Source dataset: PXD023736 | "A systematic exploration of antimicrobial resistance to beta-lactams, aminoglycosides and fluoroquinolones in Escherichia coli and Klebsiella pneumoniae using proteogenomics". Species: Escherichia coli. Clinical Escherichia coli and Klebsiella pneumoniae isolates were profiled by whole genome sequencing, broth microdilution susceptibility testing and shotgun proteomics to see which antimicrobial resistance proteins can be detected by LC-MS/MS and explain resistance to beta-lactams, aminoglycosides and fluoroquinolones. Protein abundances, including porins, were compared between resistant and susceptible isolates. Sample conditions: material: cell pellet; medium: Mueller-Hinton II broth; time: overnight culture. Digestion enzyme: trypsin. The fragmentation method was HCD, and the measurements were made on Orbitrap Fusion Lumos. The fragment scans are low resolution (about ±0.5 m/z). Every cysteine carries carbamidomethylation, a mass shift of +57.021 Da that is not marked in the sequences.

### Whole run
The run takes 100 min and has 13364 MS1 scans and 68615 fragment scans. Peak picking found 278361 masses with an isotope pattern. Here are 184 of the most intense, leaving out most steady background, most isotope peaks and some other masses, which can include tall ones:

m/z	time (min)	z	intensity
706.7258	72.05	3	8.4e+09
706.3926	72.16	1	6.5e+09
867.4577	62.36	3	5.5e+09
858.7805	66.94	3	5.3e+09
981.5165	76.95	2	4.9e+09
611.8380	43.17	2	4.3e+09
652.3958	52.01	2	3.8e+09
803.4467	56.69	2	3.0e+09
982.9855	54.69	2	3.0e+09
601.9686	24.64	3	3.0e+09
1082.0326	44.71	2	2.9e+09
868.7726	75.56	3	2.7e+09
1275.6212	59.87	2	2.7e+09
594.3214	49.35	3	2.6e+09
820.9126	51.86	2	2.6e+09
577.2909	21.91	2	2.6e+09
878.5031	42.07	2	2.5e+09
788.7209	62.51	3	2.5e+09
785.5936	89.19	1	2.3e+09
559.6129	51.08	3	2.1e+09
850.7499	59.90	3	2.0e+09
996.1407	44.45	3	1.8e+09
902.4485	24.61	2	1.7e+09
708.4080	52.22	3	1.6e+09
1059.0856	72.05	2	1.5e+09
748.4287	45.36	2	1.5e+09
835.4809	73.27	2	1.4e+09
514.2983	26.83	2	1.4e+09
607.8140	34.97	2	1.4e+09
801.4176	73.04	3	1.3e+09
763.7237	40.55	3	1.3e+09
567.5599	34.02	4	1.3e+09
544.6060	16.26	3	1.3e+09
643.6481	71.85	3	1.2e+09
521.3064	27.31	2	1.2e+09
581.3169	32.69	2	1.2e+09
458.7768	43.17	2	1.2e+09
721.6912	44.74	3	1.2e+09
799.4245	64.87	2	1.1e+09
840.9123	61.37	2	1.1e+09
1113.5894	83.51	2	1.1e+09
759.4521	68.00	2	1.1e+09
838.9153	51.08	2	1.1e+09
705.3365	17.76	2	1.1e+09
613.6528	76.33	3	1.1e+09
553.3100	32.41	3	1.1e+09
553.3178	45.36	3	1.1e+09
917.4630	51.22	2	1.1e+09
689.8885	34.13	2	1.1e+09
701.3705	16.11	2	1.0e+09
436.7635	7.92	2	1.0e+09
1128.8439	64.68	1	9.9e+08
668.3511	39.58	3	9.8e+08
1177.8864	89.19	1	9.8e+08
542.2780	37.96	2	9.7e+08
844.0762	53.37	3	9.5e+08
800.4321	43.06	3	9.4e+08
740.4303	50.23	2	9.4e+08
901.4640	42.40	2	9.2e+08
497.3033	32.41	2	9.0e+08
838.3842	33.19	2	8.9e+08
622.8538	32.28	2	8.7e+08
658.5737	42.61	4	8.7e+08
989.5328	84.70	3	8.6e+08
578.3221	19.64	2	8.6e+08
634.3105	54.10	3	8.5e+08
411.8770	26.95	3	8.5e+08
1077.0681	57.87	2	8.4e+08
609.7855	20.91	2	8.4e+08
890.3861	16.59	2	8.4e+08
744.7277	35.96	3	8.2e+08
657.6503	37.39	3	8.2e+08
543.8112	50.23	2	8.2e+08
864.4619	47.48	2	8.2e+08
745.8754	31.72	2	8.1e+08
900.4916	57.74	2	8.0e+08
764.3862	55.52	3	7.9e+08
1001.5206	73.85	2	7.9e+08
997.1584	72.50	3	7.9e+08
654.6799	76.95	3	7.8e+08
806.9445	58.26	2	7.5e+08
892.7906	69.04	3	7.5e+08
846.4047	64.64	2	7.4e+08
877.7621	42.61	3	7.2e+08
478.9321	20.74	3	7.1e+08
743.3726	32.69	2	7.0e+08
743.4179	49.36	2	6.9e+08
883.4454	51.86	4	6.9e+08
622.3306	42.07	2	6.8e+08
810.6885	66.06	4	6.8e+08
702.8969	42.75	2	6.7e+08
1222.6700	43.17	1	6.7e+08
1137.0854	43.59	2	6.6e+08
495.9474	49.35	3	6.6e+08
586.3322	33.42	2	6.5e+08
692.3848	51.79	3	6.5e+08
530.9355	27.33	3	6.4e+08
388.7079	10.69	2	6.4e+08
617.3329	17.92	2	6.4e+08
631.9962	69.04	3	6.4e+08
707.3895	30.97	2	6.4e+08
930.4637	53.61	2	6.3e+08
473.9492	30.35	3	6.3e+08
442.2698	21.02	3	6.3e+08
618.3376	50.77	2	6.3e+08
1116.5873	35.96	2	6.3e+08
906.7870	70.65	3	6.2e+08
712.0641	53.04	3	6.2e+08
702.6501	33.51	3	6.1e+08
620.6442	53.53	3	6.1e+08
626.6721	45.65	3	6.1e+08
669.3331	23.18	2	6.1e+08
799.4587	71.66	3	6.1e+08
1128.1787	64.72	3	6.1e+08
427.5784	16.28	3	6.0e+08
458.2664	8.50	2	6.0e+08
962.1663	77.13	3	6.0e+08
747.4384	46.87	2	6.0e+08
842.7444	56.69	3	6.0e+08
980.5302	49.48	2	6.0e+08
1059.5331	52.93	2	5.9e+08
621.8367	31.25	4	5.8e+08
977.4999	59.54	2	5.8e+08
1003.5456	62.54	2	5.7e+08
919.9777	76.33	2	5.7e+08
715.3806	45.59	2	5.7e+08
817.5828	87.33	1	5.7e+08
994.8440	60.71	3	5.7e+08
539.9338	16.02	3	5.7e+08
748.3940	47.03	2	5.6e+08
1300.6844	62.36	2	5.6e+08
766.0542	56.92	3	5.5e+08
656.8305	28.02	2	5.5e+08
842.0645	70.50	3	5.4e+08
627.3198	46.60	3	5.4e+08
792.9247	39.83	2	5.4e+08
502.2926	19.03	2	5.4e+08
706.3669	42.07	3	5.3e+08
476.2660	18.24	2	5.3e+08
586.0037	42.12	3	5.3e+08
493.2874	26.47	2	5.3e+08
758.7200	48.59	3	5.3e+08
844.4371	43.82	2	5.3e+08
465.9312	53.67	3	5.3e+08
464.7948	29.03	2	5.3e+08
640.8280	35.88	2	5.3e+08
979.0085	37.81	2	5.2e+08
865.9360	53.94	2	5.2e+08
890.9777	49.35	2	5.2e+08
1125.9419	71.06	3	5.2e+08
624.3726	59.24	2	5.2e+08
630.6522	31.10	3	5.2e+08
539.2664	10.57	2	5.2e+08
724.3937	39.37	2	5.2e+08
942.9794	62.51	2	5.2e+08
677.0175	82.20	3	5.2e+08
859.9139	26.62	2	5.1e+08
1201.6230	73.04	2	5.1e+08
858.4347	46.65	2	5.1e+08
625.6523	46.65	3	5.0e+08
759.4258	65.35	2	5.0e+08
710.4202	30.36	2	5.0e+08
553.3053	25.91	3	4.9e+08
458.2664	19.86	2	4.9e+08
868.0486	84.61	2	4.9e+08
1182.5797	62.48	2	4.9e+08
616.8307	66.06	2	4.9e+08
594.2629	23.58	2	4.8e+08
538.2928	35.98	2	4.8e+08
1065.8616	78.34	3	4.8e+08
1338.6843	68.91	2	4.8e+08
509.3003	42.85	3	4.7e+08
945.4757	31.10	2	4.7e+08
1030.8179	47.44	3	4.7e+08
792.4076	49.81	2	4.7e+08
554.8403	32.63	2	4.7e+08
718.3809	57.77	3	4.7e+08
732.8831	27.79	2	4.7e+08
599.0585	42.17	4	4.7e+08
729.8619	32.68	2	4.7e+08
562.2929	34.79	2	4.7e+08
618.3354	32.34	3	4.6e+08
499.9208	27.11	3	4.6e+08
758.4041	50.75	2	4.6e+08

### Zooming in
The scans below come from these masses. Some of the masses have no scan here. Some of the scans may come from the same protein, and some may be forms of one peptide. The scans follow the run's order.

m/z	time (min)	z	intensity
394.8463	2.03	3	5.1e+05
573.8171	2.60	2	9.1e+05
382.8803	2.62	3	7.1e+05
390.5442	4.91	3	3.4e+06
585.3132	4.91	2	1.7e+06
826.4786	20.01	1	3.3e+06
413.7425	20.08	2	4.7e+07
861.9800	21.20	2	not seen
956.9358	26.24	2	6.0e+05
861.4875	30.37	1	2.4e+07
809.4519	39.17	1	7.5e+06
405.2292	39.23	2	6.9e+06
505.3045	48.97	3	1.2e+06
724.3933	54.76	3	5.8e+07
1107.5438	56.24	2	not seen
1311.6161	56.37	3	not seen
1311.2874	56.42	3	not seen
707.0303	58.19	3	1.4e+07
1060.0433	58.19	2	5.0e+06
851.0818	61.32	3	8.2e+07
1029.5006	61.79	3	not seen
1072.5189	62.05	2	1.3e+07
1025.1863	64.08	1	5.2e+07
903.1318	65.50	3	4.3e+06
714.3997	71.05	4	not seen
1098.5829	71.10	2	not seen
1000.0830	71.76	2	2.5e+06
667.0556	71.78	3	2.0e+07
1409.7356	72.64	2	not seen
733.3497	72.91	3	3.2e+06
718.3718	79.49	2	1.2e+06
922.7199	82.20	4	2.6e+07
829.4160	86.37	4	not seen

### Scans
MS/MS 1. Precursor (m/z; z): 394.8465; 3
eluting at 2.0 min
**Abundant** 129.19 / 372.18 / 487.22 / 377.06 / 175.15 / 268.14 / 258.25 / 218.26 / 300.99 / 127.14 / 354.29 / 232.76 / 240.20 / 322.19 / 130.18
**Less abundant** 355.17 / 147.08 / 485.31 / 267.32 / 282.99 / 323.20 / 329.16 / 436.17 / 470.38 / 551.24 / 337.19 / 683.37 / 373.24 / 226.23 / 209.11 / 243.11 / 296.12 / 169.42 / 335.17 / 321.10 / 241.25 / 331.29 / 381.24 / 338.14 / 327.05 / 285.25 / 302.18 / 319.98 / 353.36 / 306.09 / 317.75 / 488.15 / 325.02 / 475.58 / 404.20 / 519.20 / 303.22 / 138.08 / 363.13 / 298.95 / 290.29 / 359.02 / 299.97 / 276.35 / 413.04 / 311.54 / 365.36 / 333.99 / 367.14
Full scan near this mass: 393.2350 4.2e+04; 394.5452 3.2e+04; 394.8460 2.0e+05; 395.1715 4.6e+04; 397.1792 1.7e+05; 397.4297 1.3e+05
ID: NKELM[Oxidation]DNM[Oxidation]R
Confidence: very high
Fragment matches: y(1) at 175.15; b(2) or b(4)^2 at 243.11; y(4)^2 at 276.35; y(2) at 322.19; b(3) at 372.18; b(3) M+1 at 373.24; y(3) at 436.17; b(4) at 485.31; y(4) at 551.24

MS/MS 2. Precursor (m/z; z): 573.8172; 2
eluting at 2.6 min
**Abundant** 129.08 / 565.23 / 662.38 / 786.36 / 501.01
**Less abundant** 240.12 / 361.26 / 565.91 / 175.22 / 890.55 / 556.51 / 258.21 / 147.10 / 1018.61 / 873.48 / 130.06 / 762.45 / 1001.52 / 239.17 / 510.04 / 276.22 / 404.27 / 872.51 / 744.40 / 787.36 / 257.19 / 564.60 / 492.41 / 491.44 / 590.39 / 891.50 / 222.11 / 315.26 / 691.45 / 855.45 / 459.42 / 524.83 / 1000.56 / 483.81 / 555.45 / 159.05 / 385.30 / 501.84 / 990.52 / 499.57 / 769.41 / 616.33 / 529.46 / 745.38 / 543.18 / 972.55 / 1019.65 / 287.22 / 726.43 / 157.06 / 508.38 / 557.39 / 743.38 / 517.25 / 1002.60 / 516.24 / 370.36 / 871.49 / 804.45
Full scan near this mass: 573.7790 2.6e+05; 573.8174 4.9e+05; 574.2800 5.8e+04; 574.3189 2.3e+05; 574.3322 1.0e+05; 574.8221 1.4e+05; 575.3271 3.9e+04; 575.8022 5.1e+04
ID: KQQATWKEK
Confidence: very high
Fragment matches: y(1)-H2O at 129.08; y(1) at 147.10; imm. W at 159.05; b(2)-H2O at 239.17; b(2)-NH3 at 240.12; b(2) at 257.19; y(2)-H2O at 258.21; y(2) at 276.22; b(3) at 385.30; y(3) at 404.27; b(8)^2 or y(8)-H2O^2 at 501.01; y(8)^2 at 510.04; b(5) at 557.39; parent-H2O^2 at 565.23; y(4) at 590.39; y(5) at 691.45; b(6)-NH3 at 726.43; b(6) at 743.38; y(6)-H2O at 744.40; y(6) at 762.45; b(7) at 871.49; y(7)-H2O at 872.51; y(7)-NH3 at 873.48; y(7) at 890.55; y(7) M+1 at 891.50; a(8) at 972.55; b(8) at 1000.56; y(8)-NH3 at 1001.52; y(8)-NH3 M+1 at 1002.60; y(8) at 1018.61; y(8) M+1 at 1019.65

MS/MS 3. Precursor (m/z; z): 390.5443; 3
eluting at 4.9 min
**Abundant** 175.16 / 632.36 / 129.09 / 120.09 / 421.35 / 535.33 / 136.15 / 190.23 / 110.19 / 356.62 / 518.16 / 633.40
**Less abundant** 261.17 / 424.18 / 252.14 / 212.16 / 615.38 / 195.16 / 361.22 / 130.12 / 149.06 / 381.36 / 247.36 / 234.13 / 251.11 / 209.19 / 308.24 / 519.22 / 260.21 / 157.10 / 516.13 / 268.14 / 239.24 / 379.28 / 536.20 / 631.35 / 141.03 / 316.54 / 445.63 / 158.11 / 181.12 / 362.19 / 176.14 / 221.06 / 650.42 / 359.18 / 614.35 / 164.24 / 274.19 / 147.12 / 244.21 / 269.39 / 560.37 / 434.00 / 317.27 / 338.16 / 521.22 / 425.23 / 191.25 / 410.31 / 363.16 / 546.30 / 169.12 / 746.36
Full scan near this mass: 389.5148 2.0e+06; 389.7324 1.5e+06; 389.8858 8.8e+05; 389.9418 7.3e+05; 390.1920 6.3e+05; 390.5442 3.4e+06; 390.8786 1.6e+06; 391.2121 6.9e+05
ID: KGTHNPNFVR
Confidence: very high
Fragment matches: imm. H at 110.19; imm. F at 120.09; y(1)-H2O at 157.10; b(2)-NH3 at 169.12; y(1) at 175.16; y(2) at 274.19; y(3) at 421.35; b(4) at 424.18; y(4) at 535.33; y(4) M+1 at 536.20; y(5) at 632.36; y(5) M+1 at 633.40; y(6) at 746.36

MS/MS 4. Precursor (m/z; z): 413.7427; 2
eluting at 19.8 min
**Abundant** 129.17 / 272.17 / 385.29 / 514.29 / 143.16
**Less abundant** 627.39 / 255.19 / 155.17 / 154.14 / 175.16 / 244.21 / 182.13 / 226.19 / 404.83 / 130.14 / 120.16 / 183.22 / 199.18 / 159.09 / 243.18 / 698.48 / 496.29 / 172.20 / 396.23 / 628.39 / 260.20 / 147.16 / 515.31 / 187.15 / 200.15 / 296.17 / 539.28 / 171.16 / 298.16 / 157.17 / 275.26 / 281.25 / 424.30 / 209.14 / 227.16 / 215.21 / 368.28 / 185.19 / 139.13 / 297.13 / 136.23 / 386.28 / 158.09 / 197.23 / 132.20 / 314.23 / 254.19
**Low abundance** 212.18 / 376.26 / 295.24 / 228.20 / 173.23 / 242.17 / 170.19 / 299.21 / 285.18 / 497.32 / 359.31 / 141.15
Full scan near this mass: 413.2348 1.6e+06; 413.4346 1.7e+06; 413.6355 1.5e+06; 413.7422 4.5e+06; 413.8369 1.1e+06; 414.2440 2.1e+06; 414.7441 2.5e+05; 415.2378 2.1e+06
ID: QALELPR
Confidence: very high
Fragment matches: y(1)-H2O at 157.17; a(2) at 172.20; y(1) at 175.16; b(2)-H2O at 182.13; b(2) at 200.15; y(2)-H2O at 254.19; y(2)-NH3 at 255.19; y(2) at 272.17; a(3) at 285.18; b(3)-H2O at 295.24; b(3)-NH3 at 296.17; y(5)^2 at 314.23; y(3)-NH3 at 368.28; y(3) at 385.29; y(3) M+1 at 386.28; parent-H2O^2 at 404.83; b(4)-H2O at 424.30; y(4)-H2O at 496.29; y(4) at 514.29; y(4) M+1 at 515.31; y(5) at 627.39; y(5) M+1 at 628.39; y(6) at 698.48

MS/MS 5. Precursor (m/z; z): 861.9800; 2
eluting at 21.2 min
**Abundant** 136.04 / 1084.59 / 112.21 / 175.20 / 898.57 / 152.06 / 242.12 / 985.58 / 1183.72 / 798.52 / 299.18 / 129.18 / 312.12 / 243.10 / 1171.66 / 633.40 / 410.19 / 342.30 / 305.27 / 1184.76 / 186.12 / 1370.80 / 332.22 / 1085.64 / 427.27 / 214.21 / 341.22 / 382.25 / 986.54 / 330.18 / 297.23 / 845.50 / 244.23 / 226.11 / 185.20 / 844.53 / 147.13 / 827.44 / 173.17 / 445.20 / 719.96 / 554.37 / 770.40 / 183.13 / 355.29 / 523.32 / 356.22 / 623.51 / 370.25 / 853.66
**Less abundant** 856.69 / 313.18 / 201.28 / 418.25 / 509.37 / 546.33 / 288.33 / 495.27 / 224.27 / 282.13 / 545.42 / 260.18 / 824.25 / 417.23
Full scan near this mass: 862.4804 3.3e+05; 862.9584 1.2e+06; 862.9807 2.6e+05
ID: LANAGIVVSAGHSNATLK
Confidence: very high
Fragment matches: y(1)-H2O at 129.18; y(1) at 147.13; b(2) at 185.20; y(2) at 260.18; b(3)-NH3 at 282.13; b(3) at 299.18; a(4) at 342.30; b(4) at 370.25; b(5) at 427.27; b(6)-NH3 at 523.32; y(5) at 546.33; y(6) at 633.40; y(7) at 770.40; y(8) at 827.44; y(9) at 898.57; y(10) at 985.58; y(10) M+1 at 986.54; y(11) at 1084.59; y(11) M+1 at 1085.64; y(12) at 1183.72; y(12) M+1 at 1184.76

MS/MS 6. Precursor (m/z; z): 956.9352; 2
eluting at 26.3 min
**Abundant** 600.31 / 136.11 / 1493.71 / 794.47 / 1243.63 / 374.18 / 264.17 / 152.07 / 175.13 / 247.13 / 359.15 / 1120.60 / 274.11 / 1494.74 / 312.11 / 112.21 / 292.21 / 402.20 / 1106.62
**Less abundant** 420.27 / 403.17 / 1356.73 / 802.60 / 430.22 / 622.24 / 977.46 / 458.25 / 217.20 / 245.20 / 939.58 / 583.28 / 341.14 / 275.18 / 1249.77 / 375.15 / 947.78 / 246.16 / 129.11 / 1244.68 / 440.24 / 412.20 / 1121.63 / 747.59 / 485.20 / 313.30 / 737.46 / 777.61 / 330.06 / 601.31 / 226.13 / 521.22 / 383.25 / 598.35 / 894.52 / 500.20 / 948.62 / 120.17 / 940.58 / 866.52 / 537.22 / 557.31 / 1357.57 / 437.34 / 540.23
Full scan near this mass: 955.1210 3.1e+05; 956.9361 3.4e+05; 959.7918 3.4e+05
ID: QYQPFEYYGHPQAER
Confidence: very high
Fragment matches: imm. F at 120.17; imm. Y at 136.11; y(1) at 175.13; a(2) at 264.17; b(2)-H2O at 274.11; b(2) at 292.21; b(3)-H2O at 402.20; b(3) at 420.27; b(4)-NH3 at 500.20; y(5)-NH3 at 583.28; y(5) at 600.31; y(5) M+1 at 601.31; y(6) at 737.46; y(12)^2 at 747.59; y(7) at 794.47; y(13)-H2O^2 at 802.60; y(8)-H2O or b(7)-NH3 at 939.58; y(9) at 1120.60; y(9) M+1 at 1121.63; y(10) at 1249.77; y(12) at 1493.71; y(12) M+1 at 1494.74

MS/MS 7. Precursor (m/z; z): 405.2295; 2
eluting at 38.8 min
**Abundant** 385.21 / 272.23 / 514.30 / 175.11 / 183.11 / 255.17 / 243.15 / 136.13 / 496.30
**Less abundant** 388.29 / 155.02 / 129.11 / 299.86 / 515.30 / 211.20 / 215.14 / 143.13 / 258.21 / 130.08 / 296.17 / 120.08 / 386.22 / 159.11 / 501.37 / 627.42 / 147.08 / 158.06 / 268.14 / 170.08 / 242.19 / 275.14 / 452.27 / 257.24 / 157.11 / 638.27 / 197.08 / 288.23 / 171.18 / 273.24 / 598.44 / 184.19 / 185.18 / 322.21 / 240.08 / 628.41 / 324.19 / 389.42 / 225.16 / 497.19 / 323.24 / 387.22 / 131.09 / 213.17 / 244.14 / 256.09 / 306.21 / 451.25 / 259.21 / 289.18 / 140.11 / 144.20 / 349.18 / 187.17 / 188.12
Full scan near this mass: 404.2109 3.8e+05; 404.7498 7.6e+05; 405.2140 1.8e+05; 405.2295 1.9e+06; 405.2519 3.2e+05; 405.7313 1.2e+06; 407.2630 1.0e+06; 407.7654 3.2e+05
Against scan 4, the neutral mass is about 17.03 Da lighter. The peaks in common include that scan's y(1), y(2), y(3), y(4) and y(5). Shifted by that mass: that scan's b(2) to 183.11.
ID: [Gln->pyro-Glu]-QALELPR
Confidence: very high
Fragment matches: a(2) at 155.02; y(1)-H2O at 157.11; y(1)-NH3 at 158.06; y(1) at 175.11; b(2) at 183.11; y(2)-NH3 at 255.17; a(3) at 268.14; y(2) at 272.23; b(3) at 296.17; y(3) at 385.21; y(3) M+1 at 386.22; y(4) at 514.30; y(4) M+1 at 515.30; y(5) at 627.42

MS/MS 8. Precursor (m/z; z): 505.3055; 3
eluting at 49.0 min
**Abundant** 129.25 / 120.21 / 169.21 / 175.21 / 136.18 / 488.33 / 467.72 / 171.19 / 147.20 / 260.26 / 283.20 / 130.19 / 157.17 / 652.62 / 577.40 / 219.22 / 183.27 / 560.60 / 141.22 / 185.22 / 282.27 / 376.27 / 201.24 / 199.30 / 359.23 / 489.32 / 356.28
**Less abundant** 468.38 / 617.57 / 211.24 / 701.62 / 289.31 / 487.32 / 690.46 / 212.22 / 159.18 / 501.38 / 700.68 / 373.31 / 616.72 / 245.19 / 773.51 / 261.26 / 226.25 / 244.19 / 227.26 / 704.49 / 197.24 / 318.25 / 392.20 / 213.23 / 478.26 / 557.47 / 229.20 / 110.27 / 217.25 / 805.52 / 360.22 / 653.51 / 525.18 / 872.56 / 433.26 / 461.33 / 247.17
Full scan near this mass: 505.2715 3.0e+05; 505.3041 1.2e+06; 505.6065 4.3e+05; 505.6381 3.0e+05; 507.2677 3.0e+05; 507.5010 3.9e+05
ID: LPAIADKDIGFILK
Confidence: very high
Fragment matches: imm. F at 120.21; y(1)-H2O at 129.25; y(1) at 147.20; a(2) at 183.27; b(2) at 211.24; y(2) at 260.26; b(3) at 282.27; y(5)^2 at 289.31; y(3) at 373.31; y(8)^2 or y(13)^3 at 467.72; y(9)^2 at 525.18; y(10)^2 at 560.60; y(5) at 577.40; y(12)^2 at 652.62; y(6) at 690.46; y(7) at 805.52

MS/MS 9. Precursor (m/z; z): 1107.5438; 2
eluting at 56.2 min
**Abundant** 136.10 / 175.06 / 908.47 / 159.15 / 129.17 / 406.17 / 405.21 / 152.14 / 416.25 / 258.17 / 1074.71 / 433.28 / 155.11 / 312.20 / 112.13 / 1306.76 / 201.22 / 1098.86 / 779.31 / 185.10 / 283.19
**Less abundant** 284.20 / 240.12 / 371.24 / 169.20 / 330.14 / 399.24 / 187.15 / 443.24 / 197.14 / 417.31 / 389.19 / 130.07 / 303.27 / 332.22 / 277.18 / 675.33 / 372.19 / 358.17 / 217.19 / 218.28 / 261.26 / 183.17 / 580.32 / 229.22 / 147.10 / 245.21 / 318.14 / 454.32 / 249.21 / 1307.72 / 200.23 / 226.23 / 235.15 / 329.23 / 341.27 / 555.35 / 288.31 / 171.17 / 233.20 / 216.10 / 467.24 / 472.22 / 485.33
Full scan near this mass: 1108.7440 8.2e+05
ID: IYRFPVSQSIDELMEACR
Confidence: high
Fragment matches: imm. Y at 136.10; y(1) at 175.06; a(2) at 249.21; b(2) at 277.18; y(2)-NH3 at 318.14; y(3)-NH3 at 389.19; a(3) at 405.21; y(3) at 406.17; b(3)-NH3 at 416.25; b(3) at 433.28; b(4) at 580.32; y(6) at 779.31; y(7) at 908.47; parent-H2O^2 at 1098.86; b(11) at 1306.76; b(11) M+1 at 1307.72

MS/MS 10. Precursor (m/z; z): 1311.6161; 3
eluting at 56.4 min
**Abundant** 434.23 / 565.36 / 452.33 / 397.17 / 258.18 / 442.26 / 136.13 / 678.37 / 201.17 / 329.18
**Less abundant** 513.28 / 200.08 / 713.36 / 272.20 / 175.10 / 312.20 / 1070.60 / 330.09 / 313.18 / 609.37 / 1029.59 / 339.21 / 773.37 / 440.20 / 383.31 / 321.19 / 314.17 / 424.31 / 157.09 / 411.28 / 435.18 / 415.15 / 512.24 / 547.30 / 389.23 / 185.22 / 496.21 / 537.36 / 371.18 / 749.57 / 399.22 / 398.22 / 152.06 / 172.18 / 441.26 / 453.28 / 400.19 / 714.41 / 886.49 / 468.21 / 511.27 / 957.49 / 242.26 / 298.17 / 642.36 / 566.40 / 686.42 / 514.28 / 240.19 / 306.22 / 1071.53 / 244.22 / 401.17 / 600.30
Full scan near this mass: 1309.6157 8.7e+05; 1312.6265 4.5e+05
ID: AIQEAEAYPGPSLIIAYSPCEEHGYDLALSHDQMR at M+1
Confidence: high
Fragment matches: imm. Y at 136.13; y(1) at 175.10; b(2) at 185.22; y(2) at 306.22; y(3) at 434.23; y(3) M+1 at 435.18; b(4) at 442.26; b(5)-NH3 at 496.21; b(5) at 513.28; b(6) at 642.36; y(5) at 686.42; b(7) at 713.36; y(6) at 773.37; y(7) at 886.49; y(8) at 957.49; y(17)^2 at 1029.59; y(9) at 1070.60; y(9) M+1 at 1071.53

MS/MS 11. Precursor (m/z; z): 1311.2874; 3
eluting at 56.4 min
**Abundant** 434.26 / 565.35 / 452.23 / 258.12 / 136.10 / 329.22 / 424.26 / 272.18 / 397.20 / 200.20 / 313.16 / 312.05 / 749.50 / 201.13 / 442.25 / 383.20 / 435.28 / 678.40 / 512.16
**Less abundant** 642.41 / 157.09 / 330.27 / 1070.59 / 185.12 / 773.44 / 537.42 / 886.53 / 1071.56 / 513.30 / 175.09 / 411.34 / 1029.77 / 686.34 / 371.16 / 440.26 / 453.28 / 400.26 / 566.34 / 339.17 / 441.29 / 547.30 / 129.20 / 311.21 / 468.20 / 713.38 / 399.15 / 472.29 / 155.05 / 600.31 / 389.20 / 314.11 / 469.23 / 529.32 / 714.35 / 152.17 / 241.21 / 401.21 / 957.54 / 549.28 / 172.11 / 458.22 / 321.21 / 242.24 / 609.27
ID: AIQEAEAYPGPSLIIAYSPCEEHGYDLALSHDQMR
Confidence: high
Fragment matches: imm. Y at 136.10; y(1) at 175.09; b(2) at 185.12; b(3) at 313.16; b(4)-H2O at 424.26; y(3) at 434.26; y(3) M+1 at 435.28; b(4) at 442.25; y(4) at 549.28; b(6) at 642.41; y(5) at 686.34; b(7) at 713.38; y(6) at 773.44; y(7) at 886.53; y(8) at 957.54; y(17)^2 at 1029.77; y(9) at 1070.59

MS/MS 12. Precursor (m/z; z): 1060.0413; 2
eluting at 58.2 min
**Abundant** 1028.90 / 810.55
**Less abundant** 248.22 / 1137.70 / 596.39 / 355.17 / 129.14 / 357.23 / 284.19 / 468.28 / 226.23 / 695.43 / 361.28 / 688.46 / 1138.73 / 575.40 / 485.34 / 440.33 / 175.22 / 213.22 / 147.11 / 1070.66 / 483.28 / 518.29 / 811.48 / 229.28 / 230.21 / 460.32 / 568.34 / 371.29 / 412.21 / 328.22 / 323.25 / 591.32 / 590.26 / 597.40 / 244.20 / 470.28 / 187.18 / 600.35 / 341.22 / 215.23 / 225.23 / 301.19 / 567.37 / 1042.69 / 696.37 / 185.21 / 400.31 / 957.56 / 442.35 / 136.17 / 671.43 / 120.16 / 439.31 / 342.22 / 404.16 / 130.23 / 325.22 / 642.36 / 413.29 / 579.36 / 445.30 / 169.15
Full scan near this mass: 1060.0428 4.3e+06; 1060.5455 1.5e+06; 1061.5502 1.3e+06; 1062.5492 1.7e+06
ID: KPDAALVDFLCENADVITK
Confidence: very high
Fragment matches: imm. F at 120.16; y(1)-H2O at 129.14; y(1) at 147.11; b(2) at 226.23; y(2) at 248.22; b(3)-H2O at 323.25; b(3) at 341.22; y(3) at 361.28; b(4) at 412.21; y(4)-H2O at 442.35; y(4) at 460.32; b(5) at 483.28; a(6) at 568.34; y(5) at 575.40; b(6)-NH3 at 579.36; b(6) at 596.39; b(6) M+1 at 597.40; b(7) at 695.43; b(7) M+1 at 696.37; b(8) at 810.55; b(8) M+1 at 811.48; b(9) at 957.56; b(10) at 1070.66

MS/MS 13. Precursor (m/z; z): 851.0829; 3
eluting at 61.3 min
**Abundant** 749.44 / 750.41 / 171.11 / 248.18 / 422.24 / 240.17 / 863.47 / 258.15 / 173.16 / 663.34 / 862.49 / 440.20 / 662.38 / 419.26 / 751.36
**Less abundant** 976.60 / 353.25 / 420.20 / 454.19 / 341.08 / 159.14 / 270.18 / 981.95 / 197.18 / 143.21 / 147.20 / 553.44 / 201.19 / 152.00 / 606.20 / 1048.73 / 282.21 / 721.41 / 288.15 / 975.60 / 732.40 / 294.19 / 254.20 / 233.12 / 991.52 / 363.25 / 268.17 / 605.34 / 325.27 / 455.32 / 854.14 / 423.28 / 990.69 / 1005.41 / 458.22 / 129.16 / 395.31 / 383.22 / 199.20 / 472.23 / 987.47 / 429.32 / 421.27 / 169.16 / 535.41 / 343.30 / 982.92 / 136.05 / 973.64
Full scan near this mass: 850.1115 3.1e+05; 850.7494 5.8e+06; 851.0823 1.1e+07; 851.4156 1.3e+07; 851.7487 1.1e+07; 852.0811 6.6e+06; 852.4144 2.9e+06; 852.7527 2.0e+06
ID: SIGHQDPGATSVMFM[Oxidation]MQMLALAAK
Confidence: low
Alternative assignments: SIGHQDPGATSVM[Oxidation]FMMQMLALAAK, very low; SIGHQDPGATSVMFMM[Oxidation]QMLALAAK, very low
Fragment matches, assuming the first: y(1)-H2O at 129.16; y(1) at 147.20; a(2) at 173.16; b(2) at 201.19; b(3)-H2O at 240.17; b(3) at 258.15; b(4) at 395.31; b(16)^2 at 854.14; b(9) at 863.47; y(9) at 976.60

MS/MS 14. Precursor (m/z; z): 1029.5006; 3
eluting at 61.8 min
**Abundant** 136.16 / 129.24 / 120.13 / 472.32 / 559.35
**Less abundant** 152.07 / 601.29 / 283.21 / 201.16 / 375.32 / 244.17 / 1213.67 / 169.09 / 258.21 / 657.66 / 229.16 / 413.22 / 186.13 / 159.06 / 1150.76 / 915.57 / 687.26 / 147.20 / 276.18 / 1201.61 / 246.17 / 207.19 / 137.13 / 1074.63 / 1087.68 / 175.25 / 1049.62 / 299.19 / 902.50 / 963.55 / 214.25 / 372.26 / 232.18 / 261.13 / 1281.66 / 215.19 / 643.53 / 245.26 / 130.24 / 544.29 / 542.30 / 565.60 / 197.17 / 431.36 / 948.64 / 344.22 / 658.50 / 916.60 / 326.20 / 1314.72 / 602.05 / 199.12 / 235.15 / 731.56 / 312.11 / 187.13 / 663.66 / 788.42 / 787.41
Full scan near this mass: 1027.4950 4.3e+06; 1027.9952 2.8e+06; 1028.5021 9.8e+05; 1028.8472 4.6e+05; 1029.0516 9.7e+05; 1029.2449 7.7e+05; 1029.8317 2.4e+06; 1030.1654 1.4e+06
ID: APGRYELQGDNIFMNVMTFNTQSPVEK
Confidence: very high
Fragment matches: imm. F at 120.13; y(1)-H2O at 129.24; imm. Y at 136.16; y(1) at 147.20; b(2) at 169.09; y(2)-H2O at 258.21; y(2) at 276.18; y(6)^2 at 344.22; y(3) at 375.32; y(4) at 472.32; y(5)-NH3 at 542.30; b(10)^2 at 544.29; y(5) at 559.35; b(11)^2 at 601.29; y(6) at 687.26; b(13)^2 at 731.56; b(7) at 787.41; y(7) at 788.42; y(8) at 902.50; b(8) at 915.57; b(8) M+1 at 916.60; y(9) at 1049.62; b(10) at 1087.68; y(20)^2 or y(10) at 1150.76; b(11) at 1201.61; y(11) at 1281.66; b(12) at 1314.72

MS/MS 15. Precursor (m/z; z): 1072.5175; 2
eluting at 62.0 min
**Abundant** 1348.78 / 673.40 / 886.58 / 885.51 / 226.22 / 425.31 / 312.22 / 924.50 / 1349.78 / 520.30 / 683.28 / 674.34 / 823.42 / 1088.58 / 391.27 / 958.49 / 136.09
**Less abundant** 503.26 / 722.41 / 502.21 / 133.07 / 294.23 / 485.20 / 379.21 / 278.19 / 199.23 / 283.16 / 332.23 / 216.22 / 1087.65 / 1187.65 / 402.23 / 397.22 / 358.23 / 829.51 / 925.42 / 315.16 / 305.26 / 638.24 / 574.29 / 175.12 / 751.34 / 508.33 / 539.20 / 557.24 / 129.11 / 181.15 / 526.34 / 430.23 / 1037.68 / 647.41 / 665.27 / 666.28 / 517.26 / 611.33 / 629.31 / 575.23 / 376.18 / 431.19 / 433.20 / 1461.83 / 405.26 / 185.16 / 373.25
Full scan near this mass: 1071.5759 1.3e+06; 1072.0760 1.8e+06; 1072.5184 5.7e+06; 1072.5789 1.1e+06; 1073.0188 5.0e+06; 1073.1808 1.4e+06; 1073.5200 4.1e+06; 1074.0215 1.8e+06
ID: SGCTNYLPTLITTSDELMK
Confidence: very high
Fragment matches: y(1)-H2O at 129.11; imm. Y at 136.09; y(2) at 278.19; b(3) at 305.26; y(3)-H2O at 373.25; y(3) at 391.27; b(5)-H2O at 502.21; b(5)-NH3 or y(4)-NH3 at 503.26; y(4) at 520.30; b(6)-H2O at 665.27; b(6) at 683.28; y(6) at 722.41; y(7) at 823.42; y(8) at 924.50; y(8) M+1 at 925.42; y(9) at 1037.68; y(12) at 1348.78; y(12) M+1 at 1349.78; y(13) at 1461.83

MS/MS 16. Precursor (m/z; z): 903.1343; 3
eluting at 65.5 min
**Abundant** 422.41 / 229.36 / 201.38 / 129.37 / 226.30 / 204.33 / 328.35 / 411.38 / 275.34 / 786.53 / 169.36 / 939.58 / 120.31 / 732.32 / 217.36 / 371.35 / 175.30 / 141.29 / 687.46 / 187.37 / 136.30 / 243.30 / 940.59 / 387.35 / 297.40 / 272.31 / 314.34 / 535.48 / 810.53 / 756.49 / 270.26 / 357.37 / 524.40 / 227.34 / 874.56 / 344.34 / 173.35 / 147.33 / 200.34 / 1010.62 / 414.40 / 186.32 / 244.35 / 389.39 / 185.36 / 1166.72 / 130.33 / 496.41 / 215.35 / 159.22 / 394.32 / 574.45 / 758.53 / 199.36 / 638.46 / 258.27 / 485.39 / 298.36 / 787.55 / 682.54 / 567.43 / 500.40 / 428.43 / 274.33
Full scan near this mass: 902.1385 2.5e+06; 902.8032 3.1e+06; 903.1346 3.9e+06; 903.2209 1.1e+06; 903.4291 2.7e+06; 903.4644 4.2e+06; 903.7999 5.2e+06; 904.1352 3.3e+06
ID: GDKLCLVTDATAPAGANIEQFIFAGK
Confidence: very high
Fragment matches: imm. F at 120.31; y(1) at 147.33; y(2) at 204.33; y(3) at 275.34; b(6)^2 at 344.34; b(4) at 414.40; y(4) at 422.41; y(5) at 535.48; b(5) at 574.45; y(6) at 682.54; b(6) at 687.46; y(14)^2 at 732.32; b(7) at 786.53; b(7) M+1 at 787.55; y(7) at 810.53; y(8) at 939.58; y(8) M+1 at 940.59; y(10) at 1166.72

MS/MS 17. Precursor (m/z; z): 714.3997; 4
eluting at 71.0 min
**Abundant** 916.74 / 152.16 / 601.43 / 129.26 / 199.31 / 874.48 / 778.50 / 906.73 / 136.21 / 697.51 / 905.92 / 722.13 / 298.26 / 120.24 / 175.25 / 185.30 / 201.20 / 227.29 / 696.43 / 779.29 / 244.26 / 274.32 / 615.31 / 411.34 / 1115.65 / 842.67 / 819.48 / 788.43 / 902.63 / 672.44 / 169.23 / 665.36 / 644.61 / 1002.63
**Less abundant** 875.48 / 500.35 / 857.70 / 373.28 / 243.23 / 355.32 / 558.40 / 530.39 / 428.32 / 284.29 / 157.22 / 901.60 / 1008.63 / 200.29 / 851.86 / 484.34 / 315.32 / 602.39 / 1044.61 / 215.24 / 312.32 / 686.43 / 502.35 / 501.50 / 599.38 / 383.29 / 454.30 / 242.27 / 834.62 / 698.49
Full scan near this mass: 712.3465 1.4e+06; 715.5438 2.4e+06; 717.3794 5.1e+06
ID: LLDQFADKIPAELLTALKSDATPEVR
Confidence: high
Fragment matches: imm. F at 120.24; y(1)-H2O at 157.22; y(1) at 175.25; a(2) at 199.31; b(2) at 227.29; y(2) at 274.32; y(4) at 500.35; y(10)^2 at 558.40; b(5)-H2O at 599.38; y(5) at 601.43; y(5) M+1 at 602.39; y(12)^2 at 644.61; y(6) at 672.44; y(16)^2 at 857.70; y(8) at 874.48; y(8) M+1 at 875.48; y(17)^2 at 905.92; y(9) at 1002.63; b(9) at 1044.61; y(10) at 1115.65

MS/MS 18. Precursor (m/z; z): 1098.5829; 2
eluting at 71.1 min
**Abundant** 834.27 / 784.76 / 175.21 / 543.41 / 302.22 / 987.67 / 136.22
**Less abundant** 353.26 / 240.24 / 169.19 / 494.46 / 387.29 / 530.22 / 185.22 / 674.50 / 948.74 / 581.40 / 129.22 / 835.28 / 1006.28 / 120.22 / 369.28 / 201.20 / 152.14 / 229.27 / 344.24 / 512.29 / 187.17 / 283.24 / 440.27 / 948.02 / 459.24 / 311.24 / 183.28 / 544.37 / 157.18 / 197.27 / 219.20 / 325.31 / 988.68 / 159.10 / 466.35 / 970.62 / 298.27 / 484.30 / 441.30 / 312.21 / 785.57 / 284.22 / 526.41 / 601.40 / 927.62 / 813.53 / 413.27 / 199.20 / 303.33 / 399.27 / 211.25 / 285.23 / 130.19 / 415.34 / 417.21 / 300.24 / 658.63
ID: AN[Deamidated]DIDVPAALIDSEIDVLRR
Confidence: high
Fragment matches: y(1)-H2O at 157.18; a(2) at 159.10; b(2)-H2O at 169.19; y(1) at 175.21; b(2) at 187.17; b(3) at 302.22; a(4) at 387.29; b(4) at 415.34; b(5)-H2O at 512.29; y(4)-NH3 at 526.41; b(5) at 530.22; y(4) at 543.41; y(4) M+1 at 544.37; a(6) at 601.40; y(14)^2 at 784.76; y(15)^2 at 834.27; y(8)-NH3 at 970.62; y(8) at 987.67; y(8) M+1 at 988.68

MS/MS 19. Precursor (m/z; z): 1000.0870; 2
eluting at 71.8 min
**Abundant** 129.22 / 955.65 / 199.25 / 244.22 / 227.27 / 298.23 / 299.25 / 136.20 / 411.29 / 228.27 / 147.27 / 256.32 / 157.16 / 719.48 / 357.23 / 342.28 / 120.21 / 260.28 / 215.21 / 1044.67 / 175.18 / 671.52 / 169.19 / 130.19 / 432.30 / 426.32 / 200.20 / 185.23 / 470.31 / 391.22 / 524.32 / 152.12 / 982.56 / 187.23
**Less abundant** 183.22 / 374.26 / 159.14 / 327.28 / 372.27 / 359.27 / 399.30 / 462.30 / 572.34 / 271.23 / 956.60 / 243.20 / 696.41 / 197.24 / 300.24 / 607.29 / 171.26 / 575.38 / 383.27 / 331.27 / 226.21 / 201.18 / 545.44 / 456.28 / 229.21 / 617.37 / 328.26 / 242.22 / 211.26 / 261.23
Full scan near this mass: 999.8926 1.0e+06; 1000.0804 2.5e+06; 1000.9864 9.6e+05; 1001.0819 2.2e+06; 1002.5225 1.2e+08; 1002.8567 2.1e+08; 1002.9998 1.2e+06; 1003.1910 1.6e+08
Relative to scan 17, this peptide measures about 855.41 Da lighter. Recurring here: that scan's b(2) and b(9). Shifted by that mass: scan 17's y(9) to 147.27 (y(1) here), y(10) to 260.28 (y(2) here).
ID: LLDQFADKIPAELLTALK
Confidence: high
Fragment matches: imm. F at 120.21; y(1)-H2O at 129.22; y(1) at 147.27; a(2) at 199.25; b(2) at 227.27; y(2)-H2O at 242.22; y(2)-NH3 at 243.20; y(2) at 260.28; y(3) at 331.27; b(3) at 342.28; y(4) at 432.30; b(4) at 470.31; y(5) at 545.44; b(5) at 617.37; y(9) at 955.65; y(9) M+1 at 956.60; b(9) at 1044.67

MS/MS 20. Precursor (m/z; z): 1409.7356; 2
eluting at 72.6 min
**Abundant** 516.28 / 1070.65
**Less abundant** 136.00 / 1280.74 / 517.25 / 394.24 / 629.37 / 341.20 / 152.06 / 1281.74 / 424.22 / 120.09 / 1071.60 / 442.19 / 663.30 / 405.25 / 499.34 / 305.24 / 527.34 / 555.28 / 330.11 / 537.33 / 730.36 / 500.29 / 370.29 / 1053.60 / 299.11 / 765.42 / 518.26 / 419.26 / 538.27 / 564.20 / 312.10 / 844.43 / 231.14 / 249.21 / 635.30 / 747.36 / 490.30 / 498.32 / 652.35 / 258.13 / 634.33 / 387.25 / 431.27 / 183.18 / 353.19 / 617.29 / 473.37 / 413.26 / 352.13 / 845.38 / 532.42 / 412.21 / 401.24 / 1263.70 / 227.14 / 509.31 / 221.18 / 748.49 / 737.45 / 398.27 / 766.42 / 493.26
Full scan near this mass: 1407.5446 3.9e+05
ID: FTVGIYDDVTNLSLPLPENTLPNSAK
Confidence: high
Fragment matches: imm. Y at 136.00; a(2) at 221.18; b(2)-H2O at 231.14; b(2) at 249.21; y(3) at 305.24; b(3)-H2O at 330.11; b(4)-H2O at 387.25; y(4)-H2O at 401.24; b(4) at 405.25; y(4) at 419.26; a(5) at 490.30; y(5)-H2O at 498.32; y(5)-NH3 at 499.34; y(5) at 516.28; y(5) M+1 at 517.25; y(6) at 629.37; b(6)-H2O at 663.30; y(7) at 730.36; y(8) at 844.43; y(10)-NH3 at 1053.60; y(10) at 1070.65; y(10) M+1 at 1071.60; y(12)-NH3 at 1263.70; y(12) at 1280.74; y(12) M+1 at 1281.74

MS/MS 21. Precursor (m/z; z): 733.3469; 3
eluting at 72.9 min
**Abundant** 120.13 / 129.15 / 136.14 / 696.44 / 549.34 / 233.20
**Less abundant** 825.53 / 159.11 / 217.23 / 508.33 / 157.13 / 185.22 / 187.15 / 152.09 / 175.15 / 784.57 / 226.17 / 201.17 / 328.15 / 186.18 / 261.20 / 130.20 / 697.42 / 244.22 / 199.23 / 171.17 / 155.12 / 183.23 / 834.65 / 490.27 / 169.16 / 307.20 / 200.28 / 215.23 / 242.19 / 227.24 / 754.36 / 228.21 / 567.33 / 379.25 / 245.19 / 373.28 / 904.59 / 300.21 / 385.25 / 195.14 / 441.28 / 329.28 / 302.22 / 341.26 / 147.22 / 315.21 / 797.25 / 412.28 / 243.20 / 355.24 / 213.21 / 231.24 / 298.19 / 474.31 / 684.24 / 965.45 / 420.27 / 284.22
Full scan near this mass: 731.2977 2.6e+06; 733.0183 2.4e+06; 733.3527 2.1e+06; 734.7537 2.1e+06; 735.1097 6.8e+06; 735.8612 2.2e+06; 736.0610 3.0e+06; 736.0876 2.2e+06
ID: GPAWANSLFEDNAEFGLGFR
Confidence: high
Fragment matches: imm. F at 120.13; b(2) at 155.12; y(1)-H2O at 157.13; imm. W at 159.11; y(1) at 175.15; b(3) at 226.17; y(3) at 379.25; b(4) at 412.28; y(4)-H2O at 474.31; y(5) at 549.34; y(6) at 696.44; y(6) M+1 at 697.42; y(7) or b(15)^2 at 825.53

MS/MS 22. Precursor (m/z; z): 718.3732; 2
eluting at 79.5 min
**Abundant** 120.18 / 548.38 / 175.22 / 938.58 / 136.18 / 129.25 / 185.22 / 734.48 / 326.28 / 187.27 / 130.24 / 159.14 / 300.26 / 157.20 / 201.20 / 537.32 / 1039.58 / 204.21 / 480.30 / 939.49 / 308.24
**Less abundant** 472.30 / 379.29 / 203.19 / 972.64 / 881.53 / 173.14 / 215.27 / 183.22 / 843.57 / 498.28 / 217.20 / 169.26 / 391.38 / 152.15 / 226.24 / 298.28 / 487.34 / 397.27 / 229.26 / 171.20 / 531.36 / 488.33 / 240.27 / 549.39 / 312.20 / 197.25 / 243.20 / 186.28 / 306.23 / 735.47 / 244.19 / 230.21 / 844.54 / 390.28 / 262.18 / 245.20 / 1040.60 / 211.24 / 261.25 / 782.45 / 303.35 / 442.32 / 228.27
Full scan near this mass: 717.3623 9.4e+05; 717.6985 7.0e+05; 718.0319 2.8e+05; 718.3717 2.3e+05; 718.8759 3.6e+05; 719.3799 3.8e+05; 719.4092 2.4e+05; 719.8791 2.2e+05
ID: [Gln->pyro-Glu]-QLTATGFWPLYR
Confidence: very high
Fragment matches: imm. F at 120.18; imm. Y at 136.18; y(1)-H2O at 157.20; imm. W at 159.14; y(1) at 175.22; a(2) at 197.25; a(3) at 298.28; b(3)-H2O at 308.24; b(3) at 326.28; b(4)-H2O at 379.29; b(4) at 397.27; b(5)-H2O at 480.30; b(5) at 498.28; y(4)-NH3 at 531.36; b(6)-H2O at 537.32; y(4) at 548.38; y(4) M+1 at 549.39; y(5) at 734.48; y(5) M+1 at 735.47; y(6) at 881.53; y(7) at 938.58; y(7) M+1 at 939.49; y(8) at 1039.58; y(8) M+1 at 1040.60

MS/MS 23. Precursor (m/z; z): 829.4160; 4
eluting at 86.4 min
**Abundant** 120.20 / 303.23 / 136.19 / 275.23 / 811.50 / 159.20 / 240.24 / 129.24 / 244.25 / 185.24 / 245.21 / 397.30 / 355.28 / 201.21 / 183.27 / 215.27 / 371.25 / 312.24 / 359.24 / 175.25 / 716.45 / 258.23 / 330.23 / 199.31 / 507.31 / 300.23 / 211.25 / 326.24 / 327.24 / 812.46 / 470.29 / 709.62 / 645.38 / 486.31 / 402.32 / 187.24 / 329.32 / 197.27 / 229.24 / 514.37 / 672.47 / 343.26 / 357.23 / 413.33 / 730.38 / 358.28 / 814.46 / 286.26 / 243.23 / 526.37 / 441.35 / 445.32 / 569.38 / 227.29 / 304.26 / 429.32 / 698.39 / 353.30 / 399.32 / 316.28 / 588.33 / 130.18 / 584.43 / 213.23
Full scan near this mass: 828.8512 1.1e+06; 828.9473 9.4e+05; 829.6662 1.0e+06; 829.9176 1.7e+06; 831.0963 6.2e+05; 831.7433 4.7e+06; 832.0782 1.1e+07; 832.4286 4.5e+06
ID: EPGLAGAILDEADIYCGIIADGLHVDYANIR
Confidence: high
Fragment matches: imm. Y at 136.19; y(1) at 175.25; b(4) at 397.30; y(3) at 402.32

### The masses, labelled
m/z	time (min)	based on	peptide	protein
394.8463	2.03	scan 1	NKELM[Oxidation]DNM[Oxidation]R	tig
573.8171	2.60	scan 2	KQQATWKEK	tig
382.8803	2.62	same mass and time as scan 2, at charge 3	KQQATWKEK	tig
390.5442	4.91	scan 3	KGTHNPNFVR	nagA
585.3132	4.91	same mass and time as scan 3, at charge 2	KGTHNPNFVR	nagA
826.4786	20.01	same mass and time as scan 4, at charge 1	QALELPR	tig
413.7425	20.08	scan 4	QALELPR	tig
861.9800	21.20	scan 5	LANAGIVVSAGHSNATLK	nagA
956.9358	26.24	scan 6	QYQPFEYYGHPQAER	ydbK
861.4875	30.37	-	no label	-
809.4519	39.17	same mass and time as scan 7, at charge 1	[Gln->pyro-Glu]-QALELPR	tig
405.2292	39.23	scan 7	[Gln->pyro-Glu]-QALELPR	tig
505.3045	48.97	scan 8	LPAIADKDIGFILK	dhaL
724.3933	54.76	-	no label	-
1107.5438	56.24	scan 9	IYRFPVSQSIDELMEACR	ilvE
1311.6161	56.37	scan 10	AIQEAEAYPGPSLIIAYSPCEEHGYDLALSHDQMR at M+1	ydbK
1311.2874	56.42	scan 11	AIQEAEAYPGPSLIIAYSPCEEHGYDLALSHDQMR	ydbK
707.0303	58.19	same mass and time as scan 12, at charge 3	KPDAALVDFLCENADVITK	nagA
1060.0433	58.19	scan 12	KPDAALVDFLCENADVITK	nagA
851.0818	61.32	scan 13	SIGHQDPGATSVMFM[Oxidation]MQMLALAAK (only a guess)	dhaL, if the peptide is right
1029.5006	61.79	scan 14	APGRYELQGDNIFMNVMTFNTQSPVEK	nanQ
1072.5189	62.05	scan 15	SGCTNYLPTLITTSDELMK	nagA
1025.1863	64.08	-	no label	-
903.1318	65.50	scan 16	GDKLCLVTDATAPAGANIEQFIFAGK	nagA
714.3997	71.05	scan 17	LLDQFADKIPAELLTALKSDATPEVR	ydbK
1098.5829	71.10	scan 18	AN[Deamidated]DIDVPAALIDSEIDVLRR	tig
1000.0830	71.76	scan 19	LLDQFADKIPAELLTALK	ydbK
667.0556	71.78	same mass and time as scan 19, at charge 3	LLDQFADKIPAELLTALK	ydbK
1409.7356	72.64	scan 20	FTVGIYDDVTNLSLPLPENTLPNSAK	ydbK
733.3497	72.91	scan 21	GPAWANSLFEDNAEFGLGFR	ydbK
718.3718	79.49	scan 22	[Gln->pyro-Glu]-QLTATGFWPLYR	ydbK
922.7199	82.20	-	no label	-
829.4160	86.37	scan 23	EPGLAGAILDEADIYCGIIADGLHVDYANIR	nagA

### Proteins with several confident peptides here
- Scans 1, 2, 4, 7 and 18: 4 peptides of Trigger factor (tig, P0A851). These scans cover residues 146-154, 297-316, 328-334 and 391-399 of its 432 residues.
- Scans 3, 5, 12, 15, 16 and 23: 6 peptides of N-acetylglucosamine-6-phosphate deacetylase (nagA, P0AF19). These scans cover residues 90-108, 140-168, 184-201, 228-258 and 265-290 of its 382 residues.
- Scans 6, 10, 11, 17, 19, 20, 21 and 22: 7 peptides of Probable pyruvate-flavodoxin oxidoreductase (ydbK, P52647). These scans cover residues 253-267, 392-417, 868-887, 900-925 and 1052-1098 of its 1174 residues.